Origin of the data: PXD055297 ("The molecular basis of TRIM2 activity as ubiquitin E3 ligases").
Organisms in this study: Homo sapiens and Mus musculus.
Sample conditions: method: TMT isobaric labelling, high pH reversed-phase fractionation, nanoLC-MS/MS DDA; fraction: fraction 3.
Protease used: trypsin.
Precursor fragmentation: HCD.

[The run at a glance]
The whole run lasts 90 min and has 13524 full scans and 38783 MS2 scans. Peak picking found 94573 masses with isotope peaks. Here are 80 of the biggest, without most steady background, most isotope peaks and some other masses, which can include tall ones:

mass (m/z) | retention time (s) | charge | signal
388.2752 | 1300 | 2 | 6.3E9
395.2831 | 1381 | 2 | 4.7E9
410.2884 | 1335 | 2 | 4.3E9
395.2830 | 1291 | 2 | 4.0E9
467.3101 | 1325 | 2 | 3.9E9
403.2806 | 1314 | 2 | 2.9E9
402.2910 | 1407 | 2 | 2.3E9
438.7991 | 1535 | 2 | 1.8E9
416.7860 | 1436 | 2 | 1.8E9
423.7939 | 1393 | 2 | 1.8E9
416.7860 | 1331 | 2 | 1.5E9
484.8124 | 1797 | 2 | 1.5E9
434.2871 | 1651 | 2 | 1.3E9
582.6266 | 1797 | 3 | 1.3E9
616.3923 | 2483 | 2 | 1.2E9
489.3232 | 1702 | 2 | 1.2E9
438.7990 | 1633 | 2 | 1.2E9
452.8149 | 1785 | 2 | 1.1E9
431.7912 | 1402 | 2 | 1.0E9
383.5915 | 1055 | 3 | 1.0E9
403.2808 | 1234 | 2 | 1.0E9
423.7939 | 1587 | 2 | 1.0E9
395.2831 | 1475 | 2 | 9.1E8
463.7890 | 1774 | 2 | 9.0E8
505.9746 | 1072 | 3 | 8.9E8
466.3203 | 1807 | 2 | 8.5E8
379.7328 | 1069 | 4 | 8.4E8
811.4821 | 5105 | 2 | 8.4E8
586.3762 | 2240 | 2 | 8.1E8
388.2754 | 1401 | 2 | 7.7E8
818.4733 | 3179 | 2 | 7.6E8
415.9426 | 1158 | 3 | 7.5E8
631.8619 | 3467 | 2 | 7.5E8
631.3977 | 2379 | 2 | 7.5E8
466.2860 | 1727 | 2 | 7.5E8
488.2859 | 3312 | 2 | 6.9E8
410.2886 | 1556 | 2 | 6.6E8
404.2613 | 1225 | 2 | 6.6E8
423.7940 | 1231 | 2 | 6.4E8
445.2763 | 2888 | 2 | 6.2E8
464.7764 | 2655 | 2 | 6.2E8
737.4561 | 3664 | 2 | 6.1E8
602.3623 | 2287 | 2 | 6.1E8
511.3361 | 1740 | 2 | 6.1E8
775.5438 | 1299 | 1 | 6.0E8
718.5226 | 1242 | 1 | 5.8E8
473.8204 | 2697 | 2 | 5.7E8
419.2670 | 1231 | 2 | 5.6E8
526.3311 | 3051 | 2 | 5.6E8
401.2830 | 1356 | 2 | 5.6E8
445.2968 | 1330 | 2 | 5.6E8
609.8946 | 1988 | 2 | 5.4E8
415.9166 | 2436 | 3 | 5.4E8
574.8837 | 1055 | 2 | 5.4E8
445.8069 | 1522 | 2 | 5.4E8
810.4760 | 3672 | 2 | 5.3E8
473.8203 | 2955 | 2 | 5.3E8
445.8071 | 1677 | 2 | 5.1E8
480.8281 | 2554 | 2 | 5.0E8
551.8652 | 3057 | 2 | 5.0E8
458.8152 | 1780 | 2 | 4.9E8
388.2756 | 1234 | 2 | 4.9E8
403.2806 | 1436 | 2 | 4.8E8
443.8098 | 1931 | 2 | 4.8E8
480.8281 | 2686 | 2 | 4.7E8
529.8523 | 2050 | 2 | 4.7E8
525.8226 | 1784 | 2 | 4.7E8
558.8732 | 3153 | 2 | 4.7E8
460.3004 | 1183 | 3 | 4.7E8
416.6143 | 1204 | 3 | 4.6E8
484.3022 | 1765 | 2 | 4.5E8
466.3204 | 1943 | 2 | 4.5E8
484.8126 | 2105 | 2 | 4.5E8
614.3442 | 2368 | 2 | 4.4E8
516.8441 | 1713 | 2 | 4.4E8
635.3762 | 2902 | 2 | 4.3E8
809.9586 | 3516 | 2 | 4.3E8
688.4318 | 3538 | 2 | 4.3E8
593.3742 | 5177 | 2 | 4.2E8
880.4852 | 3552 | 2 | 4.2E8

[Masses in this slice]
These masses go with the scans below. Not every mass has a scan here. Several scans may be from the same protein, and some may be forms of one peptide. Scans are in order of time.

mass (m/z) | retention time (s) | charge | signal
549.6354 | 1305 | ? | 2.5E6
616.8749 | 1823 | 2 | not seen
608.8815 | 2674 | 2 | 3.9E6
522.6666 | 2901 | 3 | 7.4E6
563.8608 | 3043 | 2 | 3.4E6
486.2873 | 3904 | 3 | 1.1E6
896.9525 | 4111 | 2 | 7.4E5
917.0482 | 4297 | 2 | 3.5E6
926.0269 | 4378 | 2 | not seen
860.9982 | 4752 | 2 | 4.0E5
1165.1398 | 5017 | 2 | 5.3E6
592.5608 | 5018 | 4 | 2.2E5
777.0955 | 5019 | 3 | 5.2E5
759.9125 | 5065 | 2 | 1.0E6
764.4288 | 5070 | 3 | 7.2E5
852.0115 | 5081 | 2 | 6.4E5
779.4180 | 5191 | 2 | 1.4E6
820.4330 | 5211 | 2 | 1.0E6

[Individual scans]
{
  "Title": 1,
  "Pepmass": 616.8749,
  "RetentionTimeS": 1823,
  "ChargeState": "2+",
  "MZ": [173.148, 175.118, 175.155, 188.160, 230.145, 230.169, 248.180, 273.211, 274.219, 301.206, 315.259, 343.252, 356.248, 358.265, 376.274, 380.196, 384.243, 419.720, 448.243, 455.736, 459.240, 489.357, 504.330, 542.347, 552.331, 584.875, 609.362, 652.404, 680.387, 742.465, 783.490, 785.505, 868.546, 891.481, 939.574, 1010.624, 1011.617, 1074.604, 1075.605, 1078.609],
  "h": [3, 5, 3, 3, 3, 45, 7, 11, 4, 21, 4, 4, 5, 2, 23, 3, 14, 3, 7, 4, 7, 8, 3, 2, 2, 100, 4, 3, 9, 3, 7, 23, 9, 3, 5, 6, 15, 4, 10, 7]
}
First choice: [TMT6plex]-AM[Oxidation]PAQLK[TMT6plex]
Chance of being right: 0.95
Source protein: Non-structural maintenance of chromosomes element 4 (Nsmce4a, G3XA30)
Interpreted peaks: {"cleaved tag": 230.169, "a1": 273.211, "b1": 301.206, "y1-H2O": 358.265, "y1": 376.274, "b2-CH4SO": 384.243, "b2": 448.243, "y2": 489.357, "b4-CH4SO": 552.331, "prec-CH4SO++": 584.875, "b5-CH4SO": 680.387, "y5": 785.505, "y6-CH4SO": 868.546}

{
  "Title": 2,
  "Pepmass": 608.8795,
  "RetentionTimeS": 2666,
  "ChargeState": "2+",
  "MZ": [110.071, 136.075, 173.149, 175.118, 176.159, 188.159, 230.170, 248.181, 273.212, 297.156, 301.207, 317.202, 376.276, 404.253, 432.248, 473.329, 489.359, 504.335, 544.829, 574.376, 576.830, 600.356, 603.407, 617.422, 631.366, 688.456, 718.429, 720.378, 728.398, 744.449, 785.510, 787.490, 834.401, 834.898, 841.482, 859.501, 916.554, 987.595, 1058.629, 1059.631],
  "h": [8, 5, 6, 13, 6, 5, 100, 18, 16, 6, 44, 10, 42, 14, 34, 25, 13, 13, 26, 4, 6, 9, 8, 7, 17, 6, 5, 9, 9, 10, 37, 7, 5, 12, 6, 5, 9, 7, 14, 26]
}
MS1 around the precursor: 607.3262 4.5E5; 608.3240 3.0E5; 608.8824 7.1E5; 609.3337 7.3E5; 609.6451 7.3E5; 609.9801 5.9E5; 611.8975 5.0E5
Against scan 1, this peptide measures about 15.99 Da lighter. Shared peaks include that scan's b1, y1, y2 and y5. Shifted by that mass: scan 1's b2 to 432.248.
First choice: [TMT6plex]-AMPAQLK[TMT6plex]
Chance of being right: 0.99
Source protein: Non-structural maintenance of chromosomes element 4 (Nsmce4a, G3XA30)
Interpreted peaks: {"cleaved tag": 230.170, "a1": 273.212, "int. PAQ": 297.156, "b1": 301.207, "y1": 376.276, "a2": 404.253, "b2": 432.248, "y2": 489.359, "y3": 617.422, "y4": 688.456, "b5": 728.398, "y5": 785.510, "b6": 841.482, "y6": 916.554}

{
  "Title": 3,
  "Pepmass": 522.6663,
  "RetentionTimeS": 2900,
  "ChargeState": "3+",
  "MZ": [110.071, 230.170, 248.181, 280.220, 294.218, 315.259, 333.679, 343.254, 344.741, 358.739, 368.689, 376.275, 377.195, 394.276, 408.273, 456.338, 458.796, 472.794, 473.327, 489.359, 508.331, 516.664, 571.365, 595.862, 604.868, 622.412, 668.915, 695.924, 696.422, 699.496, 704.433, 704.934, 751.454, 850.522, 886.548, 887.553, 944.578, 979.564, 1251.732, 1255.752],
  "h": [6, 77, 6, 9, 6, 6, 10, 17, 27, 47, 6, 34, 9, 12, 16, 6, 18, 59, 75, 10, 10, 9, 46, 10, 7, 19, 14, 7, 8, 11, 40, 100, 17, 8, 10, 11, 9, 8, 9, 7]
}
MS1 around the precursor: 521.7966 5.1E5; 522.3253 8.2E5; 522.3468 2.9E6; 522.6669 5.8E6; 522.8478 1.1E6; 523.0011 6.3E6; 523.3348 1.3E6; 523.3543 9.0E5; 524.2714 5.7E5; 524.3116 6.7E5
First choice: [TMT6plex]-K[TMT6plex]EVEVFK[TMT6plex]
Chance of being right: 0.99
Source protein: PDZ domain-containing protein GIPC1 (Gipc1, Q9Z0G0)
Interpreted peaks: {"cleaved tag": 230.170, "b1++": 294.218, "b2++": 358.739, "y1": 376.275, "b3++": 408.273, "b4++": 472.794, "prec-H2O+++": 516.664, "b6++": 595.862, "y3": 622.412, "y4": 751.454, "y5": 850.522, "b4": 944.578, "y6": 979.564}

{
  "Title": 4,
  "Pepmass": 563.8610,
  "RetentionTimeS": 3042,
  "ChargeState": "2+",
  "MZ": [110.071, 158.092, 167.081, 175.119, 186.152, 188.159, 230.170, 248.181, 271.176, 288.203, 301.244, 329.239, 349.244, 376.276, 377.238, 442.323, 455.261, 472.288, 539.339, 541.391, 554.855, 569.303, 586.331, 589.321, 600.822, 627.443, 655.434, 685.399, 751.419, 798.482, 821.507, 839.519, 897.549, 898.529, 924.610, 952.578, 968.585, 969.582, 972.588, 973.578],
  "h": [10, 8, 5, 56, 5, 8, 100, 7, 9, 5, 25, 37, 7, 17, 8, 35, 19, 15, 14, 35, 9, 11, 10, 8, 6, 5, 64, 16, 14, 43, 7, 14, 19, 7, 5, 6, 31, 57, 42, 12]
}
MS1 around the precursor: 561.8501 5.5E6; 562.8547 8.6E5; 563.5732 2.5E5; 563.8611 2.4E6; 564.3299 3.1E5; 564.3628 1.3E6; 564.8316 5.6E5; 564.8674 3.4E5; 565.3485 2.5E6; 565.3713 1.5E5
First choice: [TMT6plex]-VLVNPSLR
Chance of being right: 0.99
Source protein: Peptide deformylase, mitochondrial (Pdf, S4R2K0)
Interpreted peaks: {"y1-NH3": 158.092, "y1": 175.119, "cleaved tag": 230.170, "y2-NH3": 271.176, "y2": 288.203, "a1": 301.244, "b1": 329.239, "b2": 442.323, "y4-NH3": 455.261, "y4": 472.288, "b3": 541.391, "prec-H2O++": 554.855, "y5-NH3": 569.303, "y5": 586.331, "a4": 627.443, "b4": 655.434, "y6": 685.399, "y7": 798.482, "b6-H2O": 821.507, "b6": 839.519}

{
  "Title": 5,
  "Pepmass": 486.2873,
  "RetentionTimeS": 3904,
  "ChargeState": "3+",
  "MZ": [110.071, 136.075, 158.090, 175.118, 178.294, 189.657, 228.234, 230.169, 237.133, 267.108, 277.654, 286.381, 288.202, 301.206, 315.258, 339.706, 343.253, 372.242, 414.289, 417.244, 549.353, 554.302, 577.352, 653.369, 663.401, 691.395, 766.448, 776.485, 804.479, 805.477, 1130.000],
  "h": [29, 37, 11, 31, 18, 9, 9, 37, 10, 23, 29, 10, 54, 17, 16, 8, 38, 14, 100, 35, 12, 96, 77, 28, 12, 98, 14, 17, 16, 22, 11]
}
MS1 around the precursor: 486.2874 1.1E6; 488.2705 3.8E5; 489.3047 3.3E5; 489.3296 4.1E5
First choice: [TMT6plex]-IAYNLVHELR
Chance of being right: 0.99
Source protein: Trafficking protein particle complex subunit 11 (Trappc11, B2RXC1)
Interpreted peaks: {"imm H": 110.071, "imm Y": 136.075, "y1-NH3": 158.090, "y1": 175.118, "cleaved tag": 230.169, "int. VH": 237.133, "int. HE": 267.108, "y4++": 277.654, "y2": 288.202, "a1": 315.258, "b1": 343.253, "b2": 414.289, "y3": 417.244, "a3": 549.353, "y4": 554.302, "b3": 577.352, "y5": 653.369, "a4": 663.401, "b4": 691.395, "y6": 766.448, "a5": 776.485, "b5": 804.479}

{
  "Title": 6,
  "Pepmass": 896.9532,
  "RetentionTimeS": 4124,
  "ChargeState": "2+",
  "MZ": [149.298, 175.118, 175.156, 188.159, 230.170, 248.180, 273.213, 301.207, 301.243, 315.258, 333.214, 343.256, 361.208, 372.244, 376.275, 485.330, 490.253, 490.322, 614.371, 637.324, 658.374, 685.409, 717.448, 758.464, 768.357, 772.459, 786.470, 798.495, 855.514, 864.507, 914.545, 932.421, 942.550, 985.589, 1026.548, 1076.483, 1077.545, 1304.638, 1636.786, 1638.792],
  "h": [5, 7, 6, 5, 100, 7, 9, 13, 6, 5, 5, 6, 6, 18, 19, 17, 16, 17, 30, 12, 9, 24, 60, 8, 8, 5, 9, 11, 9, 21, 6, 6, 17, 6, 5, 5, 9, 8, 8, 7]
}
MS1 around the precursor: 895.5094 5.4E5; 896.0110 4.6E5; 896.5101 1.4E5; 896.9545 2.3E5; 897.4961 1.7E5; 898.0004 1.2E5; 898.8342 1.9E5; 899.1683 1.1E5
First choice: [TMT6plex]-MEFMYSGVENK[TMT6plex]
Chance of being right: 0.90
Source protein: Integrator complex subunit 4 (Ints4, Q8CIM8)
Interpreted peaks: {"cleaved tag": 230.170, "a1": 333.214, "b1": 361.208, "y1": 376.275, "b2": 490.253, "y2": 490.322, "b3": 637.324, "b4": 768.357}

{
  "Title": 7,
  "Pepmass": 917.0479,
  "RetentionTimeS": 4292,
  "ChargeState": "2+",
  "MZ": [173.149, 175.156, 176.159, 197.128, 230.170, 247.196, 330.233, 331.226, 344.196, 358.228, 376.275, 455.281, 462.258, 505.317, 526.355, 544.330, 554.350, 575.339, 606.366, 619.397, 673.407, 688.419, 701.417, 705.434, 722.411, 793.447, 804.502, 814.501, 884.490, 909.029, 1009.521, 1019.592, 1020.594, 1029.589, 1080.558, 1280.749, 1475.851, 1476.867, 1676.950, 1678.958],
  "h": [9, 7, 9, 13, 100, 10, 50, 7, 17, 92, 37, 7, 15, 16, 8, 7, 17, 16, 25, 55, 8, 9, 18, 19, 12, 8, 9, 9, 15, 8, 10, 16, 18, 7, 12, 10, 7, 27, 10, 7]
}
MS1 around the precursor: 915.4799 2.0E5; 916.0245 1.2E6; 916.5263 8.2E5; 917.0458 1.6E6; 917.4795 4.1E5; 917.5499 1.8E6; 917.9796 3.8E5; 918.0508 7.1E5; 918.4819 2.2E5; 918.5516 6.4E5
First choice: [TMT6plex]-QPVFISQVVTEK[TMT6plex]
Chance of being right: 0.99
Source protein: Protein transport protein Sec31A (Sec31a, Q3UPL0)
Interpreted peaks: {"int. PV": 197.128, "cleaved tag": 230.170, "a1": 330.233, "int. PVF": 344.196, "b1": 358.228, "y1": 376.275, "b2": 455.281, "y2": 505.317, "a3": 526.355, "b3": 554.350, "y3": 606.366, "b4": 701.417, "y4": 705.434, "y5": 804.502, "b5": 814.501, "y7": 1019.592, "y7 isotope": 1020.594, "b7": 1029.589}

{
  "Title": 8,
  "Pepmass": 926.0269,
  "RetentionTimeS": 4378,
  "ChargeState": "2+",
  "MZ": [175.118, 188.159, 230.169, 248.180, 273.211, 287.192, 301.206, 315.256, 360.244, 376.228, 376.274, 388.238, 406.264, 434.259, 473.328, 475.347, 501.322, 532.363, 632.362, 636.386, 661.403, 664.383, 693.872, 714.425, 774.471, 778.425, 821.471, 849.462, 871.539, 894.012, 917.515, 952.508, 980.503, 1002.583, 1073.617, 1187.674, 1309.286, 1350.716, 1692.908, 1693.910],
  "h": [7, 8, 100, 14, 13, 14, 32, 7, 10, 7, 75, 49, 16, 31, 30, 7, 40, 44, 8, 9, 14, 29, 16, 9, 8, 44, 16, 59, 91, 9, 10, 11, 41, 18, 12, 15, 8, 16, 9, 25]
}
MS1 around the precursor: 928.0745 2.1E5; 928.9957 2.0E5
First choice: no reliable match

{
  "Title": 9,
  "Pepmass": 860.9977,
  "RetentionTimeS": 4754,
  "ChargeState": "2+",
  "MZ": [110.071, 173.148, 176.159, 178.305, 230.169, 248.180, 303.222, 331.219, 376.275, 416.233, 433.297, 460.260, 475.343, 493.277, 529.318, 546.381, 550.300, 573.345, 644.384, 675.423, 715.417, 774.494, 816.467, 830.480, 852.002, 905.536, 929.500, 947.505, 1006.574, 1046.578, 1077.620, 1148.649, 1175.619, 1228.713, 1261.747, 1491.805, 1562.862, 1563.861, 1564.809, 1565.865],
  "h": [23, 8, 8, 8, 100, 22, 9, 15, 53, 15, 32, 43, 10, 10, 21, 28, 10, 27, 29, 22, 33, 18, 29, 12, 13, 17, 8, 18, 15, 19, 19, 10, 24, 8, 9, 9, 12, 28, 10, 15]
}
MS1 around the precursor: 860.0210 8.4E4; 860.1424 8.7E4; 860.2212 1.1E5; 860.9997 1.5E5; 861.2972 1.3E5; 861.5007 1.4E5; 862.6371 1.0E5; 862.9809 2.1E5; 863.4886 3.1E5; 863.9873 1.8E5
First choice: [TMT6plex]-TELAATMVELGK[TMT6plex]
Chance of being right: 0.99
Source protein: PDZ domain-containing protein GIPC1 (Gipc1, Q9Z0G0)
Interpreted peaks: {"cleaved tag": 230.169, "a1": 303.222, "b1": 331.219, "y1": 376.275, "y2": 433.297, "b2": 460.260, "y3": 546.381, "b3": 573.345, "b4": 644.384, "y4": 675.423, "b5": 715.417, "y5": 774.494, "b6": 816.467, "prec-H2O++": 852.002, "y6": 905.536, "b7-H2O": 929.500, "b7": 947.505, "y7": 1006.574, "b8": 1046.578, "y8": 1077.620, "y9": 1148.649, "b9": 1175.619, "y10": 1261.747}

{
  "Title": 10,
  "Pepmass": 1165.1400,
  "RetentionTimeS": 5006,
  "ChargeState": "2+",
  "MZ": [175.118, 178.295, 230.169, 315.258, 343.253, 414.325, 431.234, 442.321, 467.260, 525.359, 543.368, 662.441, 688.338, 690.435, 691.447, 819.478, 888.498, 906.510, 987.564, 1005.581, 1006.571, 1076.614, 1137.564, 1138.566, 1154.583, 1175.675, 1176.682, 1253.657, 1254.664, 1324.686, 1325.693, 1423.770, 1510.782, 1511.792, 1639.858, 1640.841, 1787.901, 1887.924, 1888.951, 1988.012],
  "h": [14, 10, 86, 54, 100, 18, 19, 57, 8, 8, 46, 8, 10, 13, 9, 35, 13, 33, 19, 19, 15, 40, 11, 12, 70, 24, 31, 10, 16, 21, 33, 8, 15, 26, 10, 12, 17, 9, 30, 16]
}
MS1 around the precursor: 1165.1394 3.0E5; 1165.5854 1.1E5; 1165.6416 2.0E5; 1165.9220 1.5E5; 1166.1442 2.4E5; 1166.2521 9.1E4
First choice: [TMT6plex]-LVTFESVAVPLQQGAEQQR
Chance of being right: 0.99
Source protein: Protein transport protein Sec31A (Sec31a, Q3UPL0)
Interpreted peaks: {"y1": 175.118, "cleaved tag": 230.169, "a1": 315.258, "b1": 343.253, "a2": 414.325, "y3": 431.234, "b2": 442.321, "int. PLQQ": 467.260, "b3-H2O": 525.359, "b3": 543.368, "a4": 662.441, "y6": 688.338, "b4": 690.435, "b5": 819.478, "b6-H2O": 888.498, "b6": 906.510, "b7-H2O": 987.564, "b7": 1005.581, "b8": 1076.614, "y10-NH3": 1137.564, "y10-NH3 isotope": 1138.566, "y10": 1154.583, "b9": 1175.675, "b9 isotope": 1176.682, "y11": 1253.657, "y11 isotope": 1254.664, "y12": 1324.686, "y12 isotope": 1325.693, "y13": 1423.770, "y14": 1510.782, "y14 isotope": 1511.792, "y15": 1639.858, "y17": 1887.924}

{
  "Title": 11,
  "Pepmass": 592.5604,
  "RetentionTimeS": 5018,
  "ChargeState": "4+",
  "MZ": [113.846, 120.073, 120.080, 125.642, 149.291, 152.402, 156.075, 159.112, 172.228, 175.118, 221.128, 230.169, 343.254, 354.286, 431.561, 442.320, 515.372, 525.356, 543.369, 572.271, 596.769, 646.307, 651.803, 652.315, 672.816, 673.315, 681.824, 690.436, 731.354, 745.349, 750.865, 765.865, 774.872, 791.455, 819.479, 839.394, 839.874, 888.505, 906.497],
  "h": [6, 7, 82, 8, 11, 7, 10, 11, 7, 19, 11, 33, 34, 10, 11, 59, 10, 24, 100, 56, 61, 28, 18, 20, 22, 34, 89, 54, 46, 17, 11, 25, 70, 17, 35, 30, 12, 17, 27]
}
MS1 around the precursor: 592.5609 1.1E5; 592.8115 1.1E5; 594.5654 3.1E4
Relative to scan 10, the neutral mass is about 37.95 Da heavier. Shared peaks include scan 10's b1, b2, b3, b4, b5 and y1.
First choice: [TMT6plex]-LVTFESVAVPLQQGAEQQR with a calcium ion in place of two protons (+37.947 Da); the site is not settled
Chance of being right: 0.90
Source protein: Protein transport protein Sec31A (Sec31a, Q3UPL0)
Interpreted peaks: {"imm F": 120.080, "y1": 175.118, "cleaved tag": 230.169, "b1": 343.254, "b2": 442.320, "a3": 515.372, "b3-H2O": 525.356, "b3": 543.369, "y10++": 596.769, "y11++": 646.307, "y12-H2O++": 672.816, "y12-NH3++": 673.315, "y12++": 681.824, "b4": 690.436, "y13++": 731.354, "y14-H2O++": 765.865, "y14++": 774.872, "b5": 819.479, "y15++": 839.394, "b6-H2O": 888.505}

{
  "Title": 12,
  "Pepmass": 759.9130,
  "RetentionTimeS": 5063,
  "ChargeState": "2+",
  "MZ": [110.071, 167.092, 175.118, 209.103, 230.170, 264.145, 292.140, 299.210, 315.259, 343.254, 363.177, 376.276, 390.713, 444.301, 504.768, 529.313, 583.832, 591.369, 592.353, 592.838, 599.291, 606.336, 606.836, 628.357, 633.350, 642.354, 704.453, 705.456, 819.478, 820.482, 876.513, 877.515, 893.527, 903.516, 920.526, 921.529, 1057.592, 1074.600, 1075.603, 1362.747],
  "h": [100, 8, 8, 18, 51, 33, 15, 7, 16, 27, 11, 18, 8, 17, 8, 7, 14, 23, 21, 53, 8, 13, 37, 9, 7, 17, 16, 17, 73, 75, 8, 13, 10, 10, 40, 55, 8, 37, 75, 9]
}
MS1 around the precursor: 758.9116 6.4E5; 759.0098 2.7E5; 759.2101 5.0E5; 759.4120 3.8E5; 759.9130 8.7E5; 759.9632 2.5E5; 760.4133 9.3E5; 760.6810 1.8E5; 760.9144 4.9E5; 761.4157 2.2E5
First choice: [TMT6plex]-ITFLDTPGHAAF
Chance of being right: 0.99
Source protein: Translation initiation factor IF-2, mitochondrial (Mtif2, Q91YJ5)
Interpreted peaks: {"imm H": 110.071, "cleaved tag": 230.170, "int. PGH": 292.140, "a1": 315.259, "b1": 343.254, "int. PGHA": 363.177, "b2": 444.301, "b3": 591.369, "y6": 599.291, "b9++": 606.336, "b4": 704.453, "b5": 819.478, "b5 isotope": 820.482, "b6": 920.526, "b8": 1074.600}

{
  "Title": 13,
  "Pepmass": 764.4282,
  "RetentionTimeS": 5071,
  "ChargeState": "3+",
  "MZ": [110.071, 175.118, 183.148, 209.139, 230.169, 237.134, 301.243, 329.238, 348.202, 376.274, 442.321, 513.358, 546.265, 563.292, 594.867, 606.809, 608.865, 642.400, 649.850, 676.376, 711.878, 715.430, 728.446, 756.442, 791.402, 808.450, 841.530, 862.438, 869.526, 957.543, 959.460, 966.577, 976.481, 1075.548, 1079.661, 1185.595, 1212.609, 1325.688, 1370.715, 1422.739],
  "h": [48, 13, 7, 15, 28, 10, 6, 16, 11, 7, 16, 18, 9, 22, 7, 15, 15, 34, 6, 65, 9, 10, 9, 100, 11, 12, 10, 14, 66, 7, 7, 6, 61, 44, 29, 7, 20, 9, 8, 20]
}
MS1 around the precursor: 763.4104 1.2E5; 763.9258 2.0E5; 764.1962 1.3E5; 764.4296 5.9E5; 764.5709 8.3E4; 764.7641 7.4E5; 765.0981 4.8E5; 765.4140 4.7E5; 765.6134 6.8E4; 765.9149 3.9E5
First choice: [TMT6plex]-VIAENIPLHVNADLPSFGR
Chance of being right: 0.99
Source protein: Trafficking protein particle complex subunit 11 (Trappc11, B2RXC1)
Interpreted peaks: {"imm H": 110.071, "y1": 175.118, "int. HV-CO": 209.139, "cleaved tag": 230.169, "int. HV": 237.134, "a1": 301.243, "b1": 329.238, "int. PLH": 348.202, "b2": 442.321, "b3": 513.358, "y5-NH3": 546.265, "y5": 563.292, "y11++": 606.809, "b9++": 608.865, "b4": 642.400, "y6": 676.376, "y13++": 711.878, "a5": 728.446, "b5": 756.442, "y7": 791.402, "b13++": 808.450, "a6": 841.530, "y8": 862.438, "b6": 869.526, "y9-NH3": 959.460, "b7": 966.577, "y9": 976.481, "y10": 1075.548, "b8": 1079.661, "y11": 1212.609, "y12": 1325.688, "y13": 1422.739}

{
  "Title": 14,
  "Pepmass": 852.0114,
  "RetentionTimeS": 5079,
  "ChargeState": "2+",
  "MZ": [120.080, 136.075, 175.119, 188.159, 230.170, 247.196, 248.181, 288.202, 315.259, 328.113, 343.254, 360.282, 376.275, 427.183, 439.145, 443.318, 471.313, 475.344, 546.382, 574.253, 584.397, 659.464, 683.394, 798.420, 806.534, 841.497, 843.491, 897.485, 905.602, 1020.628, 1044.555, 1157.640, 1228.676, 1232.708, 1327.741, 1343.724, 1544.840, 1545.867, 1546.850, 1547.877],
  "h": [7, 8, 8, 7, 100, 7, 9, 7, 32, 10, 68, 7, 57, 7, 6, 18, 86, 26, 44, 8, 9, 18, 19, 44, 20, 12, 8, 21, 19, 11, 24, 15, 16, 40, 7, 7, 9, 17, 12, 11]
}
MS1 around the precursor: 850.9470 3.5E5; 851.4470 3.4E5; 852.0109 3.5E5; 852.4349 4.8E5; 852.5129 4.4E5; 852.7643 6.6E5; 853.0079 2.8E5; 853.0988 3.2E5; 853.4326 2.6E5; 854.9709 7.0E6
First choice: [TMT6plex]-LQPDDVFIAVK[TMT6plex]
Chance of being right: 0.99
Source protein: Beta-1,3-N-acetylglucosaminyltransferase radical fringe (Rfng, O09009)
Interpreted peaks: {"imm F": 120.080, "cleaved tag": 230.170, "a1": 315.259, "int. PDD": 328.113, "b1": 343.254, "y1": 376.275, "int. PDDV": 427.183, "a2": 443.318, "b2": 471.313, "y2": 475.344, "y3": 546.382, "int. PDDVF": 574.253, "y4": 659.464, "b4": 683.394, "b5": 798.420, "y5": 806.534, "prec-NH3++": 843.491, "b6": 897.485, "y6": 905.602, "y7": 1020.628, "b7": 1044.555, "b8": 1157.640, "b9": 1228.676, "y9": 1232.708, "b10": 1327.741}

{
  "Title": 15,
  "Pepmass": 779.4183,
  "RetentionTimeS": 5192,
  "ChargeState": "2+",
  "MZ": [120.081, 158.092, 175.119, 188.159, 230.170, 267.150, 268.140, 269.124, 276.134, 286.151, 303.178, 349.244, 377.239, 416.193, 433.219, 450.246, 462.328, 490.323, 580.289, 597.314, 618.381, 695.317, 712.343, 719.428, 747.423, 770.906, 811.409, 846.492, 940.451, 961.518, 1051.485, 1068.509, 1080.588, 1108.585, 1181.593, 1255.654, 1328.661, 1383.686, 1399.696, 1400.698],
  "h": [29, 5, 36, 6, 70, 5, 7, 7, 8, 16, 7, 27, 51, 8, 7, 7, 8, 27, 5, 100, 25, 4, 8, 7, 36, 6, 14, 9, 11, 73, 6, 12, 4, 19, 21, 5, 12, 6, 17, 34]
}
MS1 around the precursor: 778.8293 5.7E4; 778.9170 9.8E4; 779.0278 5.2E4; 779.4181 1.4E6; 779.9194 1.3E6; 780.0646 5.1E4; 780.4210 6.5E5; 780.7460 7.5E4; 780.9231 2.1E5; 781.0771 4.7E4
First choice: [TMT6plex]-FLQEVDFFQR
Chance of being right: 0.99
Source protein: Integrator complex subunit 4 (Ints4, Q8CIM8)
Interpreted peaks: {"imm F": 120.081, "y1-NH3": 158.092, "y1": 175.119, "cleaved tag": 230.170, "int. FQ": 276.134, "y2-NH3": 286.151, "y2": 303.178, "a1": 349.244, "b1": 377.239, "y3-NH3": 433.219, "y3": 450.246, "a2": 462.328, "b2": 490.323, "y4-NH3": 580.289, "y4": 597.314, "b3": 618.381, "y5-NH3": 695.317, "y5": 712.343, "a4": 719.428, "b4": 747.423, "prec-NH3++": 770.906, "y6": 811.409, "b5": 846.492, "y7": 940.451, "b6": 961.518, "y8-NH3": 1051.485, "y8": 1068.509, "a7": 1080.588, "b7": 1108.585, "y9": 1181.593, "b8": 1255.654}

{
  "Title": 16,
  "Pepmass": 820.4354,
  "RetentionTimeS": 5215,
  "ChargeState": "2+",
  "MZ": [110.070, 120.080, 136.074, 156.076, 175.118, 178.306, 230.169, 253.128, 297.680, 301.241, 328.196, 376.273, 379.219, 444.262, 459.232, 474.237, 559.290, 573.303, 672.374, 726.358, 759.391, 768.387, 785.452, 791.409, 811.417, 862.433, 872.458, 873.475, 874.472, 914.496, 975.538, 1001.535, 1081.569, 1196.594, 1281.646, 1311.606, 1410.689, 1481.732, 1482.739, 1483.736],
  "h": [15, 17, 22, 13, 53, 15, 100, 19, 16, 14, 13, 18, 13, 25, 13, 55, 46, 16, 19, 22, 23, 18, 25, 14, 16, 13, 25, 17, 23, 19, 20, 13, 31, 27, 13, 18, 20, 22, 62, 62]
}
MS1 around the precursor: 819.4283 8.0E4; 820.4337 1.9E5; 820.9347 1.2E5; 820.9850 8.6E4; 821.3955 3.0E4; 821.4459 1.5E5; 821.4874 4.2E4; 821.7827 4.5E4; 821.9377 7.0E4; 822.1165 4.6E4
First choice: [TMT6plex]-VDDLLESYMGIR
Chance of being right: 0.99
Source protein: PDZ domain-containing protein GIPC1 (Gipc1, Q9Z0G0) (or a close relative)
Interpreted peaks: {"imm Y": 136.074, "y1": 175.118, "cleaved tag": 230.169, "a1": 301.241, "y3-NH3": 328.196, "b2": 444.262, "y4-NH3": 459.232, "b3": 559.290, "b4": 672.374, "y6": 726.358, "b5": 785.452, "prec-H2O++": 811.417, "b6": 914.496, "b7": 1001.535, "y9": 1081.569, "y10": 1196.594, "y11": 1311.606}

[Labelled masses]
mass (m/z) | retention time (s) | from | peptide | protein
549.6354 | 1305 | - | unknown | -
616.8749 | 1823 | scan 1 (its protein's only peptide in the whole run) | [TMT6plex]-AM[Oxidation]PAQLK[TMT6plex] | Nsmce4a (rests on one peptide)
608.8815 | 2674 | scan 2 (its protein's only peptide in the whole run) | [TMT6plex]-AMPAQLK[TMT6plex] | Nsmce4a (rests on one peptide)
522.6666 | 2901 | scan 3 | [TMT6plex]-K[TMT6plex]EVEVFK[TMT6plex] | Gipc1
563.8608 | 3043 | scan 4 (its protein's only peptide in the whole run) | [TMT6plex]-VLVNPSLR | Pdf (rests on one peptide)
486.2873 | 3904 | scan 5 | [TMT6plex]-IAYNLVHELR | Trappc11
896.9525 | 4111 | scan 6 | [TMT6plex]-MEFMYSGVENK[TMT6plex] | Ints4
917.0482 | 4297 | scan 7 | [TMT6plex]-QPVFISQVVTEK[TMT6plex] | Sec31a
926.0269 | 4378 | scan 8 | unknown | -
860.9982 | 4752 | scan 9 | [TMT6plex]-TELAATMVELGK[TMT6plex] | Gipc1
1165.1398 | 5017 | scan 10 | [TMT6plex]-LVTFESVAVPLQQGAEQQR | Sec31a
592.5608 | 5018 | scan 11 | [TMT6plex]-LVTFESVAVPLQQGAEQQR with a calcium ion in place of two protons (+37.947 Da); the site is not settled | Sec31a
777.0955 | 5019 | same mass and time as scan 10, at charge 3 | [TMT6plex]-LVTFESVAVPLQQGAEQQR | Sec31a
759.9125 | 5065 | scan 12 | [TMT6plex]-ITFLDTPGHAAF | Mtif2
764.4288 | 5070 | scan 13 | [TMT6plex]-VIAENIPLHVNADLPSFGR | Trappc11
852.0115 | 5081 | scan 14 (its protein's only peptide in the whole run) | [TMT6plex]-LQPDDVFIAVK[TMT6plex] | Rfng (rests on one peptide)
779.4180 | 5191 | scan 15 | [TMT6plex]-FLQEVDFFQR | Ints4
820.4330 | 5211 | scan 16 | [TMT6plex]-VDDLLESYMGIR | Gipc1 (or a close relative)

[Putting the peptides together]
- Scans 3, 9 and 16: 3 peptides of PDZ domain-containing protein GIPC1 (Gipc1, Q9Z0G0). These scans cover residues 132-138, 268-279 and 281-292 of its 333 residues. 1 of the peptides could also come from a close relative.
- Scans 5 and 13: 2 peptides of Trafficking protein particle complex subunit 11 (Trappc11, B2RXC1). These scans cover residues 249-258 and 1007-1025 of its 1133 residues.
- Scans 6 and 15: 2 peptides of Integrator complex subunit 4 (Ints4, Q8CIM8). These scans cover residues 708-718 and 755-764 of its 964 residues.
- Scans 7, 10 and 11: 2 peptides of Protein transport protein Sec31A (Sec31a, Q3UPL0). These scans cover residues 404-422 and 424-435 of its 1230 residues.